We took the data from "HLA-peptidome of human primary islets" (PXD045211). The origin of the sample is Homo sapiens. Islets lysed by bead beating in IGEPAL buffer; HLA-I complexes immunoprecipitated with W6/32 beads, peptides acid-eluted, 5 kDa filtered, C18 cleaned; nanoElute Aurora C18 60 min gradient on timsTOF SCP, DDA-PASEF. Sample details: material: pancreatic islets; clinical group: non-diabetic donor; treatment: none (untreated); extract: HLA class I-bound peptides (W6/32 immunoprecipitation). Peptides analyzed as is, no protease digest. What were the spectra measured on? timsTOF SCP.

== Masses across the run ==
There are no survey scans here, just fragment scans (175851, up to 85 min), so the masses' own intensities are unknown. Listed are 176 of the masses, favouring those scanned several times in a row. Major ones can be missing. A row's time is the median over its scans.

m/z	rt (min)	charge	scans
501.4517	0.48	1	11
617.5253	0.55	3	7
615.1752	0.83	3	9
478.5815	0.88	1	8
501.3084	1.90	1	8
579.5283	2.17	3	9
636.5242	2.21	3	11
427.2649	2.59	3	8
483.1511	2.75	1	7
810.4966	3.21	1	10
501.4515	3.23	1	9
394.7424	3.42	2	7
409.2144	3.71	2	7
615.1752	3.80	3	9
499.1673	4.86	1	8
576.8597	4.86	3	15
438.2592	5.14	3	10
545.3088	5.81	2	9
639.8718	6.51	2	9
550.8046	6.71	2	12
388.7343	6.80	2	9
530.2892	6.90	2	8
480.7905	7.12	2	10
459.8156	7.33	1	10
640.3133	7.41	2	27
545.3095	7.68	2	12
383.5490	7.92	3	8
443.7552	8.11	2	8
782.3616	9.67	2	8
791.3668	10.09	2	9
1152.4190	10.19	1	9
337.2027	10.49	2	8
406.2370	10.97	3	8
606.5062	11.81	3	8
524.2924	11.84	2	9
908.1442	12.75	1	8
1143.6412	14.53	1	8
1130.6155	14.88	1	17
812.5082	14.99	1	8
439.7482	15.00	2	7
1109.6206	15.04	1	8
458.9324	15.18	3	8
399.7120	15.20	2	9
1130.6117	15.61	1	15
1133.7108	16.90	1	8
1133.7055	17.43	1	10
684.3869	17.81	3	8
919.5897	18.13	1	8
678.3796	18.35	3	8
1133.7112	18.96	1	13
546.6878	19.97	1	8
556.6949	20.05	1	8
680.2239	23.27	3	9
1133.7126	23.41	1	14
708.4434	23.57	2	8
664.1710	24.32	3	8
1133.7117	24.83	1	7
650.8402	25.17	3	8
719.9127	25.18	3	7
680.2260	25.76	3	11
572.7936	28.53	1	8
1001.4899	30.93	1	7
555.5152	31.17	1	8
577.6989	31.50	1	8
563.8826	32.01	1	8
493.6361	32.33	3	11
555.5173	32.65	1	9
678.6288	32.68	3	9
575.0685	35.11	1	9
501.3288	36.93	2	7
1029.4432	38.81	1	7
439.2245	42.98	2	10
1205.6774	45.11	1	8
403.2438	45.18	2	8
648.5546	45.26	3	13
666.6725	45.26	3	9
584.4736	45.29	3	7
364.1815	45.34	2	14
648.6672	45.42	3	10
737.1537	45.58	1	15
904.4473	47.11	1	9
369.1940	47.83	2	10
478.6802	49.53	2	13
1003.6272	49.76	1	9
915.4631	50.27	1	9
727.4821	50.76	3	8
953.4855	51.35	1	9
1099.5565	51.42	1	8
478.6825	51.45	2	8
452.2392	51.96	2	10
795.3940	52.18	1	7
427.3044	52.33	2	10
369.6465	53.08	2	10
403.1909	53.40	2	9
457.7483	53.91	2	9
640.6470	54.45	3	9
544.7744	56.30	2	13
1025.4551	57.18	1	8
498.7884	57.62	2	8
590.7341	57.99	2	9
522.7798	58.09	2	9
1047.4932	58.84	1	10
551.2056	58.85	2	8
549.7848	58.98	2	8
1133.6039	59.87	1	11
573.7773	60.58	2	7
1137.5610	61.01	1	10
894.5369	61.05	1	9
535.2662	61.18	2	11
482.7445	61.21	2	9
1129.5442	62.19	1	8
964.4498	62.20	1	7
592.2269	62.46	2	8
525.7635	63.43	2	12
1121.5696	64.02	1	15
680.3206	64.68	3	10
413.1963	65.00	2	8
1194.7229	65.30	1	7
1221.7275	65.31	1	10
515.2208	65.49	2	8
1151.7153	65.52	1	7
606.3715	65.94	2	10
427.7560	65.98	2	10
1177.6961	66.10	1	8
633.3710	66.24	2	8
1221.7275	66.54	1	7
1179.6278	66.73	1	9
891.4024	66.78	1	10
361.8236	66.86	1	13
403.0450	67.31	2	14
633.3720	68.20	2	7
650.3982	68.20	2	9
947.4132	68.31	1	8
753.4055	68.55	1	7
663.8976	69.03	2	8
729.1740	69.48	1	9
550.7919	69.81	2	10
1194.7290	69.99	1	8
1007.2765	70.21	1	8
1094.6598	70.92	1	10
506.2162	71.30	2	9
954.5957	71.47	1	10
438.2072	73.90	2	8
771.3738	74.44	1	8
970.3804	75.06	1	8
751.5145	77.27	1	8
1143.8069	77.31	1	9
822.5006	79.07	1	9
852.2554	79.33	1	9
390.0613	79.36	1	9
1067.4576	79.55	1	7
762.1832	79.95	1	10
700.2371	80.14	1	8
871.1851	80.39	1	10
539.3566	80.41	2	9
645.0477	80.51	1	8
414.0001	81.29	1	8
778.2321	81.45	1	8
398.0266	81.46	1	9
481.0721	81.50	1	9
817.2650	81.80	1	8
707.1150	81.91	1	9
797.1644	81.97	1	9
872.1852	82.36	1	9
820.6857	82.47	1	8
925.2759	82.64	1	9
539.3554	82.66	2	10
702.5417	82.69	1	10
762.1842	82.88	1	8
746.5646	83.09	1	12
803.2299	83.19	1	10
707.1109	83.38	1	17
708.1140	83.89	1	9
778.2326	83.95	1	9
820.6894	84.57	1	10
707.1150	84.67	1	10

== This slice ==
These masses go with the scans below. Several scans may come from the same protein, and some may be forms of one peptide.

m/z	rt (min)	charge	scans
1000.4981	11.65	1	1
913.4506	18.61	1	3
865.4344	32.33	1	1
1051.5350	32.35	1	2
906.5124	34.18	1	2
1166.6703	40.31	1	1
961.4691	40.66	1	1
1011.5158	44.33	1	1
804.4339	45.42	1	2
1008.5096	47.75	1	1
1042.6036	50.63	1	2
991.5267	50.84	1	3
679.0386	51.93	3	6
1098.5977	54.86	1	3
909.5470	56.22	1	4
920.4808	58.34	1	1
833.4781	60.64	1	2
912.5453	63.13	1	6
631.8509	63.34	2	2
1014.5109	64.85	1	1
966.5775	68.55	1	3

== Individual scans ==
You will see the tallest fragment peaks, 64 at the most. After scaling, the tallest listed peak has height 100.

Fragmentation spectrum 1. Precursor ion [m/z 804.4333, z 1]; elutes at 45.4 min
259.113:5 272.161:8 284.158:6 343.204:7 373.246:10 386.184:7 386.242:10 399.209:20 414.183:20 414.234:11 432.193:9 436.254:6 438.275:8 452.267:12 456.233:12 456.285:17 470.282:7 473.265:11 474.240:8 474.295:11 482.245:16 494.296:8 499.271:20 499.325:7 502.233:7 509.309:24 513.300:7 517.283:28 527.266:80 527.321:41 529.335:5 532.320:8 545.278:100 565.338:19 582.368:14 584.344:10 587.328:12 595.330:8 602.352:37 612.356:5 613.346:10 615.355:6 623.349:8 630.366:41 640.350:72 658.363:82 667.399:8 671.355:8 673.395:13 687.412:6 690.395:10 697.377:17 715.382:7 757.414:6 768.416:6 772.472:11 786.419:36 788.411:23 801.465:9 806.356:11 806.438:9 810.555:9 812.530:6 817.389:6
Fragment assignments: 373.246 is y4+; 474.295 is y5+ +T; 602.352 is y7+ +AG; 432.193 is b5+; 545.278 is b6+ +L; 658.363 is b7+ +L; 715.382 is b8+ +G; 456.285 is y5-H2O+; 513.300 is y6-H2O+; 584.344 is y7-H2O+; 414.183 is b5-H2O+; 527.266 is b6-H2O+; 640.350 is b7-H2O+; 697.377 is b8-H2O+; 517.283 is a6+; 630.366 is a7+; 786.419 is precursor-H2O+; 272.161 is int(GTL); 343.204 is int(AGTL)
Suggested sequence: AMAGTLLGA
Probability: 0.99
Close rivals: none in contention

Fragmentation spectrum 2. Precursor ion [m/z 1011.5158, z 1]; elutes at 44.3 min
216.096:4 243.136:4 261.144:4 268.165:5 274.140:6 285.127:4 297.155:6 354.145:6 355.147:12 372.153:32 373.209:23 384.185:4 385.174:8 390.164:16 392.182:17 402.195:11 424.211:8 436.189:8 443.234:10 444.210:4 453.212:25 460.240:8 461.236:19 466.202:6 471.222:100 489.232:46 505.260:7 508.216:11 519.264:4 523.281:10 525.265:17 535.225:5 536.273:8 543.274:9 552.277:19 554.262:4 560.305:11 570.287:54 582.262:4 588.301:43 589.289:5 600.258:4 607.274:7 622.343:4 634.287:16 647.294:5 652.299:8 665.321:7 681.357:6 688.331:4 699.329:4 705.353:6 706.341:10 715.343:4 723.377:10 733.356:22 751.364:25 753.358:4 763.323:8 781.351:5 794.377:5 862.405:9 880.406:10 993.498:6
Fragment assignments: 261.144 is y2+ +EI; 424.211 is y3+ +Y; 523.281 is y4+ +V; 622.343 is y5+ +V; 216.096 is b2+ +SQ; 390.164 is b4+ +SS; 489.232 is b5+ +V; 588.301 is b6+ +V; 751.364 is b7+ +Y; 880.406 is b8+ +E; 243.136 is y2-H2O+; 505.260 is y4-H2O+; 372.153 is b4-H2O+; 471.222 is b5-H2O+; 570.287 is b6-H2O+; 733.356 is b7-H2O+; 862.405 is b8-H2O+; 461.236 is a5+; 560.305 is a6+; 723.377 is a7+; 993.498 is precursor-H2O+; 274.140 is int(SSV); 373.209 is int(SSVV); 392.182 is int(VYE); 402.195 is int(QSSV)
Suggested sequence: SQSSVVYEI
Probability: 0.99
Close rivals: none in contention

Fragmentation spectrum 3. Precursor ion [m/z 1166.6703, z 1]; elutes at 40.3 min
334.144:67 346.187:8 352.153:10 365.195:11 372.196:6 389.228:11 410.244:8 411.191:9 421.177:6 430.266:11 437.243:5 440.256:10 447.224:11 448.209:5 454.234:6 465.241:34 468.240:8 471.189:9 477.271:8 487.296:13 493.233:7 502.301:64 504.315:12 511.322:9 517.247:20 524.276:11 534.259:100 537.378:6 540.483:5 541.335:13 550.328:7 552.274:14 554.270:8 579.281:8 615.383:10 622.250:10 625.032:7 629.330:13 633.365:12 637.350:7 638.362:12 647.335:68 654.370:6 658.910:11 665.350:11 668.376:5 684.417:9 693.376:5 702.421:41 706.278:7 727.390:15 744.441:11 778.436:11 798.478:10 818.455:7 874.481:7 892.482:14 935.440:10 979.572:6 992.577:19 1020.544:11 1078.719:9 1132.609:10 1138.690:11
Fragment assignments: 389.228 is y3+ +NQK; 502.301 is y4+ +L; 615.383 is y5+ +I; 702.421 is y6+ +S; 352.153 is b3+ +STY; 465.241 is b4+ +I; 552.274 is b5+ +S; 665.350 is b6+ +I; 778.436 is b7+ +L; 892.482 is b8+ +N; 1020.544 is b9+ +Q; 684.417 is y6-H2O+; 798.478 is y7-NH3+; 534.259 is b5-H2O+; 647.335 is b6-H2O+; 874.481 is b8-H2O+; 437.243 is a4+; 524.276 is a5+; 477.271 is int(YISI)
Suggested sequence: STYISILNQK
Probability: 0.90
Close rivals: none in contention

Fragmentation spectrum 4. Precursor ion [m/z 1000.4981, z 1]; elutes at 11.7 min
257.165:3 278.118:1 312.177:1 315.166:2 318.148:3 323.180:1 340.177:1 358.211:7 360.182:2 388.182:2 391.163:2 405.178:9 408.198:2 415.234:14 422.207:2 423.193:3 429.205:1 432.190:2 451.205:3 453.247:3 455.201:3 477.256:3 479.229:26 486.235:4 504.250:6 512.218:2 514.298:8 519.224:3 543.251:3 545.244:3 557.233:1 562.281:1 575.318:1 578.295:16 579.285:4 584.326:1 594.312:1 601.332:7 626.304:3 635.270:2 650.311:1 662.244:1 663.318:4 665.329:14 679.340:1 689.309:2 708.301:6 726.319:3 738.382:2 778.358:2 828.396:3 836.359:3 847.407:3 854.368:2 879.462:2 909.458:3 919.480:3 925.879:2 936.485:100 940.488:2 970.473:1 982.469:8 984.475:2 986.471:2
Fragment assignments: 422.207 is y3+ +M[Oxidation]QK; 479.229 is y4+ +G; 578.295 is y5+ +V; 665.329 is y6+ +S; 828.396 is y7+ +Y; 423.193 is b4+; 579.285 is b6+ +VG; 726.319 is b7+ +M[Oxidation]; 854.368 is b8+ +Q; 257.165 is y2-H2O+; 358.211 is y3-CH4SO+; 415.234 is y4-CH4SO+; 514.298 is y5-CH4SO+; 601.332 is y6-CH4SO+; 405.178 is b4-H2O+; 504.250 is b5-H2O+; 708.301 is b7-H2O+; 836.359 is b8-H2O+; 936.485 is precursor-CH4SO+; 982.469 is precursor-H2O+; 391.163 is int(SVGM[Oxidation]); 432.190 is int(VGM[Oxidation]Q)
Suggested sequence: ATYSVGM[Oxidation]QK
Probability: 0.99
Close rivals: none in contention

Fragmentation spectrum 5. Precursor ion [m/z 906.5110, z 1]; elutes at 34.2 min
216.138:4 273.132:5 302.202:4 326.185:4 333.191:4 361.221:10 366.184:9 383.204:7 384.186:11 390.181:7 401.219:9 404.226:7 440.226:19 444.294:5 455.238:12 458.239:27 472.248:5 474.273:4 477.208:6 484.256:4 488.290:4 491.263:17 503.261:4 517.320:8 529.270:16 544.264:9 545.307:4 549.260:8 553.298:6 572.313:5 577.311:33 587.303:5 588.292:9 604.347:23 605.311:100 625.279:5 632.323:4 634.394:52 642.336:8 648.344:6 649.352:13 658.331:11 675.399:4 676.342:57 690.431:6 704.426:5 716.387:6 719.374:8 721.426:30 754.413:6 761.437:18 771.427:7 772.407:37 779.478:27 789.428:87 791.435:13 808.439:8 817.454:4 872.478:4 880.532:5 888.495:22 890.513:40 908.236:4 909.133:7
Fragment assignments: 302.202 is y3+ +ALV; 634.394 is y6+ +KGF; 721.426 is y7+ +S; 401.219 is b4+; 458.239 is b5+ +G; 605.311 is b6+ +F; 676.342 is b7+ +A; 789.428 is b8+ +L; 383.204 is b4-H2O+; 384.186 is b4-NH3+; 440.226 is b5-H2O+; 587.303 is b6-H2O+; 658.331 is b7-H2O+; 771.427 is b8-H2O+; 772.407 is b8-NH3+; 577.311 is a6+; 648.344 is a7+; 761.437 is a8+; 888.495 is precursor-H2O+; 216.138 is int(SK); 333.191 is int(KGF); 404.226 is int(KGFA)
Suggested sequence: GQSKGFALV
Probability: 0.99
Close rivals: none in contention

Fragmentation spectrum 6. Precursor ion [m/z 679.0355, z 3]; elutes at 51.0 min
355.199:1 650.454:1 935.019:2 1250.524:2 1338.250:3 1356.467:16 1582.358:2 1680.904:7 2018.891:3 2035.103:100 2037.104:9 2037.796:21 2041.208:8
Fragment assignments: no ion series assigned
Suggested sequence: unidentified

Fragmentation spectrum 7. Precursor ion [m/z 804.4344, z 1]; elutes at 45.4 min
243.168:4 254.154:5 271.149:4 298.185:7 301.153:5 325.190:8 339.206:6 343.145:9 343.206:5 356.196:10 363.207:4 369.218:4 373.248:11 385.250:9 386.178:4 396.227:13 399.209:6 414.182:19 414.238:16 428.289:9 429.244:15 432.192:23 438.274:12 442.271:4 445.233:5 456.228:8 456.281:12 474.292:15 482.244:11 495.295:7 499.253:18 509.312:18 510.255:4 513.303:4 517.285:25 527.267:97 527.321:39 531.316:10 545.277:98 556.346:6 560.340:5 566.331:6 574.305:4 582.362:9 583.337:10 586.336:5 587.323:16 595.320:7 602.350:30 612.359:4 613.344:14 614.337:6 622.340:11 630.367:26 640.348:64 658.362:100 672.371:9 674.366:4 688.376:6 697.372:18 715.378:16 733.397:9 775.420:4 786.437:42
The same precursor as scan 1 and at about the same time. Recurring here: that scan's b5+, b6+, b7+, b8+, y4+, y5+ and y7+.
Fragment assignments: 373.248 is y4+; 474.292 is y5+ +T; 531.316 is y6+ +G; 602.350 is y7+ +A; 733.397 is y8+ +M; 432.192 is b5+; 545.277 is b6+ +L; 658.362 is b7+ +L; 715.378 is b8+ +G; 456.281 is y5-H2O+; 513.303 is y6-H2O+; 414.182 is b5-H2O+; 527.267 is b6-H2O+; 640.348 is b7-H2O+; 697.372 is b8-H2O+; 517.285 is a6+; 630.367 is a7+; 786.437 is precursor-H2O+; 385.250 is int(GTLL)
Suggested sequence: AMAGTLLGA
Probability: 0.99
Close rivals: none in contention

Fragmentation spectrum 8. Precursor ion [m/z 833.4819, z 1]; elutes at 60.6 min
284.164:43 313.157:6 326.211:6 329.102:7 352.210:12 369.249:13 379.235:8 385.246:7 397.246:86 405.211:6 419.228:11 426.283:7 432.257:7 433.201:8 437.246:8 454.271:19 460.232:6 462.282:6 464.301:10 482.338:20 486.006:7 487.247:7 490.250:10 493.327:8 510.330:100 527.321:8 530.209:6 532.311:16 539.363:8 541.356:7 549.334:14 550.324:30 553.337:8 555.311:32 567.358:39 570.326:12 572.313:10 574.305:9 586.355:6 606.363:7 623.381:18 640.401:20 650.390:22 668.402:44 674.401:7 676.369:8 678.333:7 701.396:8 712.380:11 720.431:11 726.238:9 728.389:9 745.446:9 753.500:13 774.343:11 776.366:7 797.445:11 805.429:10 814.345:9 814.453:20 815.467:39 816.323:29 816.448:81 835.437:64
Fragment assignments: 437.246 is y4+; 550.324 is y5+ +L; 284.164 is b3+ +SPV; 397.246 is b4+ +L; 510.330 is b5+ +L; 567.358 is b6+ +G; 668.402 is b7+ +T; 419.228 is y4-H2O+; 532.311 is y5-H2O+; 379.235 is b4-H2O+; 549.334 is b6-H2O+; 650.390 is b7-H2O+; 369.249 is a4+; 482.338 is a5+; 539.363 is a6+; 640.401 is a7+; 815.467 is precursor-H2O+; 816.448 is precursor-NH3+; 385.246 is int(LLGT)
Suggested sequence: SPVLLGTF
Probability: 0.99
Close rivals: none in contention

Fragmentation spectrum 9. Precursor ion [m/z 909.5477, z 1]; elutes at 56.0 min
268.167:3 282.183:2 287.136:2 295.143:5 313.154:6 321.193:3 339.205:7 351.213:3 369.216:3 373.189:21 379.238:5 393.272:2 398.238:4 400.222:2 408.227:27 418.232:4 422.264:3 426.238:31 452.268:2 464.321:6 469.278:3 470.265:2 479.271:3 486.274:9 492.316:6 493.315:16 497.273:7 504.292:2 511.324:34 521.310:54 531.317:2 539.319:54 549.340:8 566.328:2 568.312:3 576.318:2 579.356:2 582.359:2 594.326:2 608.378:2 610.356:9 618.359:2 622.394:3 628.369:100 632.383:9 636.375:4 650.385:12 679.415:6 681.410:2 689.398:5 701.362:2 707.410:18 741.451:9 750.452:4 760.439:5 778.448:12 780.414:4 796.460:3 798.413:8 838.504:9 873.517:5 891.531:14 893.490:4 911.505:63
Fragment assignments: 418.232 is y5+; 531.317 is y6+ +L; 628.369 is y7+ +P; 741.451 is y8+ +L; 838.504 is y9+ +P; 282.183 is b3+ +APL; 379.238 is b4+ +P; 492.316 is b5+ +L; 549.340 is b6+ +G; 650.385 is b7+ +T; 707.410 is b8+ +G; 778.448 is b9+ +A; 400.222 is y5-H2O+; 610.356 is y7-H2O+; 632.383 is b7-H2O+; 689.398 is b8-H2O+; 760.439 is b9-H2O+; 464.321 is a5+; 622.394 is a7+; 679.415 is a8+; 750.452 is a9+; 891.531 is precursor-H2O+; 268.167 is int(PLG); 287.136 is int(GTGA); 369.216 is int(PLGT); 426.238 is int(PLGTG); 497.273 is int(PLGTGA); 579.356 is int(PLPLGT)
Suggested sequence: APLPLGTGAL
Probability: 0.99
Close rivals: none in contention

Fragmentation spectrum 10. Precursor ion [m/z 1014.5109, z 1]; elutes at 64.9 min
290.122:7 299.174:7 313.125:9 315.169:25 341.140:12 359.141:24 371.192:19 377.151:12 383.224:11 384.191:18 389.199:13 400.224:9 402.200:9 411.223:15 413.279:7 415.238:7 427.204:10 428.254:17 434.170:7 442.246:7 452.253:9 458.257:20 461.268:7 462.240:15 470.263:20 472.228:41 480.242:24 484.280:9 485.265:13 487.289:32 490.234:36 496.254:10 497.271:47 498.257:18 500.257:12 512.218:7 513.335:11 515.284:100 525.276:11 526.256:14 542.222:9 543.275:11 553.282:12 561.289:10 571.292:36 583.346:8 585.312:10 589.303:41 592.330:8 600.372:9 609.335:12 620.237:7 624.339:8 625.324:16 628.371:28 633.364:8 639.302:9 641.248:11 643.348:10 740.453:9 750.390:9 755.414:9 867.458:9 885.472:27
Fragment assignments: 313.125 is y2+ +FM[Oxidation]; 525.276 is y4+ +VI; 290.122 is b3+ +SMA; 377.151 is b4+ +S; 490.234 is b5+ +L; 589.303 is b6+ +V; 359.141 is b4-H2O+; 472.228 is b5-H2O+; 571.292 is b6-H2O+; 462.240 is a5+; 413.279 is int(SLVI)
Suggested sequence: SMASLVIFM[Oxidation]
Probability: 0.95
Close rivals: none in contention

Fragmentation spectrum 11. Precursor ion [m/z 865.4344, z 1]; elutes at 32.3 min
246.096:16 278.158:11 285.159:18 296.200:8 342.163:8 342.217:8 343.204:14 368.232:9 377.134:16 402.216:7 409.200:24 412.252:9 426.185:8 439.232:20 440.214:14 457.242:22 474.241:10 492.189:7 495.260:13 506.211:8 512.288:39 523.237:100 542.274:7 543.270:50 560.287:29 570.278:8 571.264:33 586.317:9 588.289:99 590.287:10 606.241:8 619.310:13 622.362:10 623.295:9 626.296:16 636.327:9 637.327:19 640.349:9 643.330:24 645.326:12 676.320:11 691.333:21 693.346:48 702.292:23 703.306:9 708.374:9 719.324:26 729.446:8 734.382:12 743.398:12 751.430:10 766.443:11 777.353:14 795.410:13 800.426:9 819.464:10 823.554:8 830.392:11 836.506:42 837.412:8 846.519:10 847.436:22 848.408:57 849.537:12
Fragment assignments: 278.158 is y2+ +MK; 409.200 is y3+ +M; 523.237 is y4+ +N; 636.327 is y5+ +L; 693.346 is y6+ +G; 343.204 is b4+; 457.242 is b5+ +N; 588.289 is b6+ +M; 719.324 is b7+ +M; 506.211 is y4-NH3+; 619.310 is y5-NH3+; 676.320 is y6-NH3+; 777.353 is y7-NH3+; 439.232 is b5-H2O+; 440.214 is b5-NH3+; 570.278 is b6-H2O+; 571.264 is b6-NH3+; 702.292 is b7-NH3+; 560.287 is a6+; 691.333 is a7+; 847.436 is precursor-H2O+; 848.408 is precursor-NH3+; 246.096 is int(NM); 285.159 is int(GLN); 377.134 is int(NMM); 703.306 is b7-NH3+ 13C
Suggested sequence: ATGLNMMK
Probability: 0.99
Close rivals: none in contention

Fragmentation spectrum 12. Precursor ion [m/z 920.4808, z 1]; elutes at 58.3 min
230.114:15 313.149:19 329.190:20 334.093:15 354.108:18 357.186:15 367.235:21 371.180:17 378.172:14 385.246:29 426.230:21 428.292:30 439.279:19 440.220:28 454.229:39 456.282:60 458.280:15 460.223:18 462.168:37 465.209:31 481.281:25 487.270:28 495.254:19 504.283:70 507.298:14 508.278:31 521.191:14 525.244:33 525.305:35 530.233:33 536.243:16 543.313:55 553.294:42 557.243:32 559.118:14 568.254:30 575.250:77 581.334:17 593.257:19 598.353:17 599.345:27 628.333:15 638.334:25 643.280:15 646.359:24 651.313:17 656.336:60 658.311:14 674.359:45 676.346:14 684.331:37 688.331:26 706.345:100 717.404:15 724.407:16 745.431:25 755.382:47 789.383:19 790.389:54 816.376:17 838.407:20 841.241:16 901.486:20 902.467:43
Fragment assignments: 378.172 is y3+ +MDI; 465.209 is y4+ +S; 536.243 is y5+ +A; 593.257 is y6+ +G; 706.345 is y7+ +L; 385.246 is b4+; 456.282 is b5+ +A; 543.313 is b6+ +S; 674.359 is b7+ +M; 789.383 is b8+ +D; 575.250 is y6-H2O+; 688.331 is y7-H2O+; 367.235 is b4-H2O+; 525.305 is b6-H2O+; 656.336 is b7-H2O+; 428.292 is a5+; 646.359 is a7+; 902.467 is precursor-H2O+
Suggested sequence: TLLGASMDI
Probability: 0.99
Close rivals: none in contention

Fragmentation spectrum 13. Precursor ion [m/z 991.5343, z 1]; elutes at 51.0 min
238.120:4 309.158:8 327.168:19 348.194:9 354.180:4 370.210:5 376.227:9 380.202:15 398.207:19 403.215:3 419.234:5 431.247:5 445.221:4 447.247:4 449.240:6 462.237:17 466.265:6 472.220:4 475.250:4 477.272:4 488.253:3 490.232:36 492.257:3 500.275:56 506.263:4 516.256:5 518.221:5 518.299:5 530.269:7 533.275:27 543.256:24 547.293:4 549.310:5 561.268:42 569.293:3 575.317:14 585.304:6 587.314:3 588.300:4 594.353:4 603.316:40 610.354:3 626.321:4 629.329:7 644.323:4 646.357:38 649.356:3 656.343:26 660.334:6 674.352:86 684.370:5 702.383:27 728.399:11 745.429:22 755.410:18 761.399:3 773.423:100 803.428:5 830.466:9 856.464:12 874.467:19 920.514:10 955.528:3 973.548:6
Fragment assignments: 594.353 is y5+; 920.514 is y9+; 327.168 is b4+; 398.207 is b5+ +A; 561.268 is b6+ +Y; 674.352 is b7+ +L; 773.423 is b8+ +V; 874.467 is b9+ +T; 543.256 is b6-H2O+; 656.343 is b7-H2O+; 755.410 is b8-H2O+; 856.464 is b9-H2O+; 370.210 is a5+; 533.275 is a6+; 646.357 is a7+; 745.429 is a8+; 973.548 is precursor-H2O+; 376.227 is int(YLV); 449.240 is int(TAYL); 477.272 is int(YLVT); 490.232 is int(PGTAY); 603.316 is int(PGTAYL)
Suggested sequence: APGTAYLVTV
Probability: 0.90
Close rivals: none in contention
Probably mixed in: SLFGSPPTSV, charge 1, m/z 991.52; its peaks: 348.194 is b3+; 403.215 is y4+; 500.275 is y5+; 587.314 is y6+; 644.323 is y7+

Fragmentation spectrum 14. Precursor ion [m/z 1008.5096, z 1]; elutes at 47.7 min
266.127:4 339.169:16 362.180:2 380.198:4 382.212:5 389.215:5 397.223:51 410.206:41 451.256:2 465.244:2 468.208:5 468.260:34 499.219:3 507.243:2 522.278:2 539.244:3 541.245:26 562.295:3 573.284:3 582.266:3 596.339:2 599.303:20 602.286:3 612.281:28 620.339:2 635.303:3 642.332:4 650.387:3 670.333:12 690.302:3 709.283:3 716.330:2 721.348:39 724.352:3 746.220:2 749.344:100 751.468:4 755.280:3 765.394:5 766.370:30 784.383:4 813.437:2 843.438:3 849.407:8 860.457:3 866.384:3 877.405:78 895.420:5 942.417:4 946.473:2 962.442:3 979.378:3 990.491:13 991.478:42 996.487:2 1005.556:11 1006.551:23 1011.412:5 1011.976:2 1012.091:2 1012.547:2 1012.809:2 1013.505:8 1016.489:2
Fragment assignments: 397.223 is y3+ +HQI; 468.260 is y4+ +A; 599.303 is y5+ +M; 670.333 is y6+ +A; 784.383 is y7+ +N; 339.169 is b3+ +[Gln->pyro-Glu]-QLN; 410.206 is b4+ +A; 541.245 is b5+ +M; 612.281 is b6+ +A; 749.344 is b7+ +H; 877.405 is b8+ +Q; 382.212 is a4+; 721.348 is a7+; 849.407 is a8+; 990.491 is precursor-H2O+; 991.478 is precursor-NH3+; 266.127 is int(HQ); 468.208 is int(MAHQ)
Suggested sequence: [Gln->pyro-Glu]-QLNAMAHQI
Probability: 0.99
Close rivals: none in contention

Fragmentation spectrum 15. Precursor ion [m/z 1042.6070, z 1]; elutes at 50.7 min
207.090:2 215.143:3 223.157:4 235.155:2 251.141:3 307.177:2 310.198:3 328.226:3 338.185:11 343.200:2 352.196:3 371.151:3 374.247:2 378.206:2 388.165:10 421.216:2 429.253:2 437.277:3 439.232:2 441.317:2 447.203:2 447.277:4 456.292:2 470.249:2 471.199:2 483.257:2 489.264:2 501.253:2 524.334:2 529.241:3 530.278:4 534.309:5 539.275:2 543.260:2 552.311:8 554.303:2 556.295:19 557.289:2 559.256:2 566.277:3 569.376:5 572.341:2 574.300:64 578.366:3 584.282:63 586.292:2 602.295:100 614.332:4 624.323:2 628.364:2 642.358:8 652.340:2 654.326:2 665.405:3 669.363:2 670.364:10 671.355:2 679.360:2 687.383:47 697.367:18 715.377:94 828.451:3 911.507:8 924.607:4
Fragment assignments: 328.226 is y3+ +PVI; 441.317 is y4+ +L; 578.366 is y5+ +H; 665.405 is y6+ +S; 828.451 is y7+ +Y; 215.143 is b2+ +TL; 378.206 is b3+ +Y; 602.295 is b5+ +SH; 715.377 is b6+ +L; 911.507 is b8+ +PV; 584.282 is b5-H2O+; 697.367 is b6-H2O+; 574.300 is a5+; 687.383 is a6+; 338.185 is int(SHL); 388.165 is int(YSH); 447.277 is int(HLPV); 501.253 is int(LYSH)
Suggested sequence: TLYSHLPVI
Probability: 0.99
Close rivals: none in contention

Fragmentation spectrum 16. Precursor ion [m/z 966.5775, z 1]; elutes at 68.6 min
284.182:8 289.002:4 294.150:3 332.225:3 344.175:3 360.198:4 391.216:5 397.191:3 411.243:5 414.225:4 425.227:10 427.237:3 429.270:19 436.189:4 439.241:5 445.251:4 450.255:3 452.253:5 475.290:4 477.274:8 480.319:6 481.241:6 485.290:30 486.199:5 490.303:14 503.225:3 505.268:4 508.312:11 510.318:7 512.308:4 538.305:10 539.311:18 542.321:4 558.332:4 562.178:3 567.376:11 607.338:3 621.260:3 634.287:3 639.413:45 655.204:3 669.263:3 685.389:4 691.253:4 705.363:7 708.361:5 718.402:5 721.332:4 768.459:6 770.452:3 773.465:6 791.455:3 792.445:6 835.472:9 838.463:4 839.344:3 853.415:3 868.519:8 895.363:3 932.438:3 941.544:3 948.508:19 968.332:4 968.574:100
Fragment assignments: 332.225 is y3+ +TVL; 429.270 is y4+ +P; 639.413 is y6+ +PL; 770.452 is y7+ +M; 425.227 is b4+; 538.305 is b5+ +L; 835.472 is b8+ +PTV; 718.402 is b7-H2O+; 510.318 is a5+
Suggested sequence: VPMPLPTVL
Probability: 0.99
Close rivals: none in contention

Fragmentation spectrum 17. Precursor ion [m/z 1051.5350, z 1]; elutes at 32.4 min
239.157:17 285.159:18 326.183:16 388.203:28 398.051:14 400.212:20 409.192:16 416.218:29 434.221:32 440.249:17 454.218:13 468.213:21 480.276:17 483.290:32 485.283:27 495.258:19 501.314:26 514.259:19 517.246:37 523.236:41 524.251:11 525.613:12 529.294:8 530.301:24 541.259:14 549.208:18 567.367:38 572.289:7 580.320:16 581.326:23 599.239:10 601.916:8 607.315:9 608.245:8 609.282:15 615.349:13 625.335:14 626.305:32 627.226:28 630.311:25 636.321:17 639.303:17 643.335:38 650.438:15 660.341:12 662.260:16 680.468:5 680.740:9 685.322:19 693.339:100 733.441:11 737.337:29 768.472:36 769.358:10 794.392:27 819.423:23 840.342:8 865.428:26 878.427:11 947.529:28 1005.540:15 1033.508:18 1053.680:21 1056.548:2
Compared with scan 11, this peptide measures about 186.10 Da heavier. Recurring here: scan 11's y3+, y4+, y5+ and y6+. Shifted by that mass: that scan's b4+ to 529.294 (b6+ here), b5+ to 643.335 (b7+ here).
Fragment assignments: 409.192 is y3+ +MMK; 523.236 is y4+ +N; 636.321 is y5+ +L; 693.339 is y6+ +G; 794.392 is y7+ +T; 865.428 is y8+ +A; 416.218 is b5+; 529.294 is b6+ +L; 643.335 is b7+ +N; 625.335 is b7-H2O+; 626.305 is b7-NH3+; 615.349 is a7+; 1033.508 is precursor-H2O+; 285.159 is int(GLN)
Suggested sequence: SVATGLNMMK
Probability: 0.99
Close rivals: none in contention

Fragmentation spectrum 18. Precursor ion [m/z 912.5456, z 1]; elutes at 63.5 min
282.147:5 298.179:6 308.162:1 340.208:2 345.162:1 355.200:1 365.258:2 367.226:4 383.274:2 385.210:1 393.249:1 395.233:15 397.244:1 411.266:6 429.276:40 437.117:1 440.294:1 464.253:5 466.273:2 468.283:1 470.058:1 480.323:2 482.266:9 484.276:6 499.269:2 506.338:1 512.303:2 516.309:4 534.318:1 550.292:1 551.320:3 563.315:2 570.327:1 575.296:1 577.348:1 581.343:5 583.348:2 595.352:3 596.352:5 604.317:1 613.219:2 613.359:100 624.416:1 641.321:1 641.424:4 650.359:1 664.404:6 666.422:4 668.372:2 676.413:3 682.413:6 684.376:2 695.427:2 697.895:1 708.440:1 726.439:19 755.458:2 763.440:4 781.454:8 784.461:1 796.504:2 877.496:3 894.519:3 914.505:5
Fragment assignments: 429.276 is y4+; 516.309 is y5+ +S; 613.359 is y6+ +P; 726.439 is y7+ +L; 397.244 is b4+; 484.276 is b5+ +S; 581.343 is b6+ +P; 781.454 is b8+ +LS; 411.266 is y4-H2O+; 595.352 is y6-H2O+; 708.440 is y7-H2O+; 466.273 is b5-H2O+; 563.315 is b6-H2O+; 676.413 is b7-H2O+; 763.440 is b8-H2O+; 894.519 is precursor-H2O+; 282.147 is int(PSP); 298.179 is int(LPS); 385.210 is int(SPLS); 395.233 is int(LPSP); 482.266 is int(PSPLS)
Suggested sequence: SVLPSPLSI
Probability: 0.99
Close rivals: none in contention

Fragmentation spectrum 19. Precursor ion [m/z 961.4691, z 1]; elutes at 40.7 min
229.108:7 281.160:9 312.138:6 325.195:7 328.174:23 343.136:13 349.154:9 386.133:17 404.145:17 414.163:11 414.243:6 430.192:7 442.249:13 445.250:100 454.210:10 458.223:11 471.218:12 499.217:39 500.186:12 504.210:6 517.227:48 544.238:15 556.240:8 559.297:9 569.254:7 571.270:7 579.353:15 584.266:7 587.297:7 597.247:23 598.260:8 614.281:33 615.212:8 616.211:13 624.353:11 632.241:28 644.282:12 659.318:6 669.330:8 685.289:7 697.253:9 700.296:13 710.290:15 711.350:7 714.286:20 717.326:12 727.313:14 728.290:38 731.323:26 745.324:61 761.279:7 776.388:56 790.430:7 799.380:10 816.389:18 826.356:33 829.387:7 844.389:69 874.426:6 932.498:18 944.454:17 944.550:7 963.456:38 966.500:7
Fragment assignments: 445.250 is y4+; 559.297 is y5+ +N; 517.227 is b5+; 614.281 is b6+ +P; 745.324 is b7+ +M; 844.389 is b8+ +V; 499.217 is b5-H2O+; 597.247 is b6-NH3+; 727.313 is b7-H2O+; 728.290 is b7-NH3+; 717.326 is a7+; 816.389 is a8+; 944.454 is precursor-NH3+; 328.174 is int(PMV); 404.145 is int(SDSN); 414.163 is int(DSNP); 598.260 is b6-NH3+ 13C
Suggested sequence: ISDSNPMVV
Probability: 0.99
Close rivals: none in contention

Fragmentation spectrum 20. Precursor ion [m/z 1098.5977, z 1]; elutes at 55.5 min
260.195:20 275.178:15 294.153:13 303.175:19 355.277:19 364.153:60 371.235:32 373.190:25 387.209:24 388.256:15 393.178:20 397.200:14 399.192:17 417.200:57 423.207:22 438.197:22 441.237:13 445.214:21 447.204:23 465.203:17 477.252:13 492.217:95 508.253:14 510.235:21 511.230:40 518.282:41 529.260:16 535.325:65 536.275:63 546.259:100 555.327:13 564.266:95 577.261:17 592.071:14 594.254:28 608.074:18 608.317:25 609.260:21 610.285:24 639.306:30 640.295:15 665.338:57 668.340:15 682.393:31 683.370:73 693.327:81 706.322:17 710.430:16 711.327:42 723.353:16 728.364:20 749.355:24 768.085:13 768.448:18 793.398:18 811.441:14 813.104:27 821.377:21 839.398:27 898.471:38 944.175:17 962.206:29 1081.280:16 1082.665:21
Fragment assignments: 260.195 is y2+ +KL; 388.256 is y3+ +Q; 535.325 is y4+ +F; 682.393 is y5+ +F; 898.471 is y7+ +TD; 417.200 is b4+; 564.266 is b5+ +F; 711.327 is b6+ +F; 839.398 is b7+ +Q; 399.192 is b4-H2O+; 546.259 is b5-H2O+; 693.327 is b6-H2O+; 821.377 is b7-H2O+; 536.275 is a5+; 364.153 is int(TDF); 423.207 is int(FFQ)
Suggested sequence: TVTDFFQKL
Probability: 0.99
Close rivals: none in contention

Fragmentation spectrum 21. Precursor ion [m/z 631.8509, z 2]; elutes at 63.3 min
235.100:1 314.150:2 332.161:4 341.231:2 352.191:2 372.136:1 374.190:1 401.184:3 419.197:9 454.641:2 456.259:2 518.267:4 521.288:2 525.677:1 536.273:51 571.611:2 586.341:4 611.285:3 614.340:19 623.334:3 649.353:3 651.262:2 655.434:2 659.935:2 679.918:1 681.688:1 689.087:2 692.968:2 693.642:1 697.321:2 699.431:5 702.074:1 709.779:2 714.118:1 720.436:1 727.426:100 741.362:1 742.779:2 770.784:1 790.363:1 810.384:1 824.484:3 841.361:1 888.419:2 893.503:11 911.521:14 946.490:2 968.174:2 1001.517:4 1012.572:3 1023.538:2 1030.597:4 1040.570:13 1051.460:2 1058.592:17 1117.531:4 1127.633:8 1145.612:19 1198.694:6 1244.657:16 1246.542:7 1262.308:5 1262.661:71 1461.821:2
Fragment assignments: 352.191 is y3+ +FSV; 536.273 is y5+ +PS; 649.353 is y6+ +L; 341.231 is b3+ +RIA; 614.340 is b5+ +SW; 727.426 is b6+ +L; 824.484 is b7+ +P; 911.521 is b8+ +S; 456.259 is b8++; 1058.592 is b9+ +F; 1145.612 is b10+ +S; 518.267 is y5-H2O+; 893.503 is b8-H2O+; 1040.570 is b9-H2O+; 521.288 is b9-NH3++; 1127.633 is b10-H2O+; 586.341 is a5+; 699.431 is a6+; 1030.597 is a9+; 623.334 is precursor-NH3++; 314.150 is int(PSF-H2O); 332.161 is int(PSF); 419.197 is int(PSFS)
Suggested sequence: RIASWLPSFSV
Probability: 0.99
Close rivals: none in contention

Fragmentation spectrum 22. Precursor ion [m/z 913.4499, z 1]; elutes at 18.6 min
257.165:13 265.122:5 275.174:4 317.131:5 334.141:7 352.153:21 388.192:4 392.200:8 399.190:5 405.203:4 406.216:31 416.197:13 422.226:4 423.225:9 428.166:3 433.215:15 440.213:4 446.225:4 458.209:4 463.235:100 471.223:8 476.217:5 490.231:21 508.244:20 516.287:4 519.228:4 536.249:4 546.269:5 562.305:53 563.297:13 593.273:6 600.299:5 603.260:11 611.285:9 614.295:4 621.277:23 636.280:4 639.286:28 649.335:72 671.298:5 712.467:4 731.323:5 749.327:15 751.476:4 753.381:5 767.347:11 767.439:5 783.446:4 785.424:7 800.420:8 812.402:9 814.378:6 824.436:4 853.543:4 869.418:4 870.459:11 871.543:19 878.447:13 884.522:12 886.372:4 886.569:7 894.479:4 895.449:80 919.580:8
Fragment assignments: 275.174 is y2+ +QK; 406.216 is y3+ +M; 463.235 is y4+ +G; 562.305 is y5+ +V; 649.335 is y6+ +S; 812.402 is y7+ +Y; 265.122 is b2+ +TY; 352.153 is b3+ +S; 508.244 is b5+ +VG; 639.286 is b6+ +M; 767.347 is b7+ +Q; 257.165 is y2-H2O+; 433.215 is b4-H2O+; 490.231 is b5-H2O+; 621.277 is b6-H2O+; 749.327 is b7-H2O+; 611.285 is a6+; 895.449 is precursor-H2O+; 317.131 is int(GMQ); 416.197 is int(VGMQ)
Suggested sequence: TYSVGMQK
Probability: 0.99
Close rivals: none in contention

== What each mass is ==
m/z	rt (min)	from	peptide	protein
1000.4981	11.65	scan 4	ATYSVGM[Oxidation]QK	RHPN2 (or a close relative)
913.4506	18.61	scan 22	TYSVGMQK	RHPN2 (or a close relative)
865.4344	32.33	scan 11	ATGLNMMK	BAIAP2L1
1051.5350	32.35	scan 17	SVATGLNMMK	BAIAP2L1
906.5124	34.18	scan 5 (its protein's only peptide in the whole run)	GQSKGFALV	CPSF6 (rests on one peptide)
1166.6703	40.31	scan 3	STYISILNQK	DMXL2
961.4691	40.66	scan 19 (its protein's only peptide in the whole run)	ISDSNPMVV	AP1B1 (rests on one peptide)
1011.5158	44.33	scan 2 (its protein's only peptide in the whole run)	SQSSVVYEI	FAT1 (rests on one peptide)
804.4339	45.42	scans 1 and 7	AMAGTLLGA	CARS1
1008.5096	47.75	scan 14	[Gln->pyro-Glu]-QLNAMAHQI	AMFR
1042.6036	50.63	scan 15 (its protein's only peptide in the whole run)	TLYSHLPVI	DEPP1 (rests on one peptide)
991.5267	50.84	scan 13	APGTAYLVTV	VWA1
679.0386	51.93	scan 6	unknown	-
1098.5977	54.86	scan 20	TVTDFFQKL	RHPN2
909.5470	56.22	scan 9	APLPLGTGAL	VWA1
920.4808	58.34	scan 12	TLLGASMDI	CARS1
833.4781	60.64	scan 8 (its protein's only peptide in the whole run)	SPVLLGTF	RFT1 (rests on one peptide)
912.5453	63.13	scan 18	SVLPSPLSI	TBC1D9 (or a close relative)
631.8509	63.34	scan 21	RIASWLPSFSV	AMFR
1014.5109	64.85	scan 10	SMASLVIFM[Oxidation]	AMFR
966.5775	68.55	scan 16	VPMPLPTVL	DMXL2

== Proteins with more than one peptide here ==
- Scans 1, 7 and 12: 2 peptides of Cysteine--tRNA ligase, cytoplasmic (CARS1, P49589). These scans cover residues 350-362 of its 748 residues.
- Scans 3 and 16: 2 peptides of DmX-like protein 2 (DMXL2, Q8TDJ6). These scans cover residues 482-490 and 1766-1775 of its 3036 residues.
- Scans 4, 20 and 22: 3 peptides of Rhophilin-2 (RHPN2, Q8IUC4). These scans cover residues 491-499 and 605-613 of its 686 residues. 2 of the peptides could also come from a close relative.
- Scans 9 and 13: 2 peptides of von Willebrand factor A domain-containing protein 1 (VWA1, Q6PCB0). These scans cover residues 62-71 and 394-403 of its 445 residues.
- Scans 10, 14 and 21: 3 peptides of E3 ubiquitin-protein ligase AMFR (AMFR, Q9UKV5). These scans cover residues 288-296, 428-438 and 456-464 of its 643 residues.
- Scans 11 and 17: 2 peptides of BAR/IMD domain-containing adapter protein 2-like 1 (BAIAP2L1, Q9UHR4). These scans cover residues 331-340 of its 511 residues.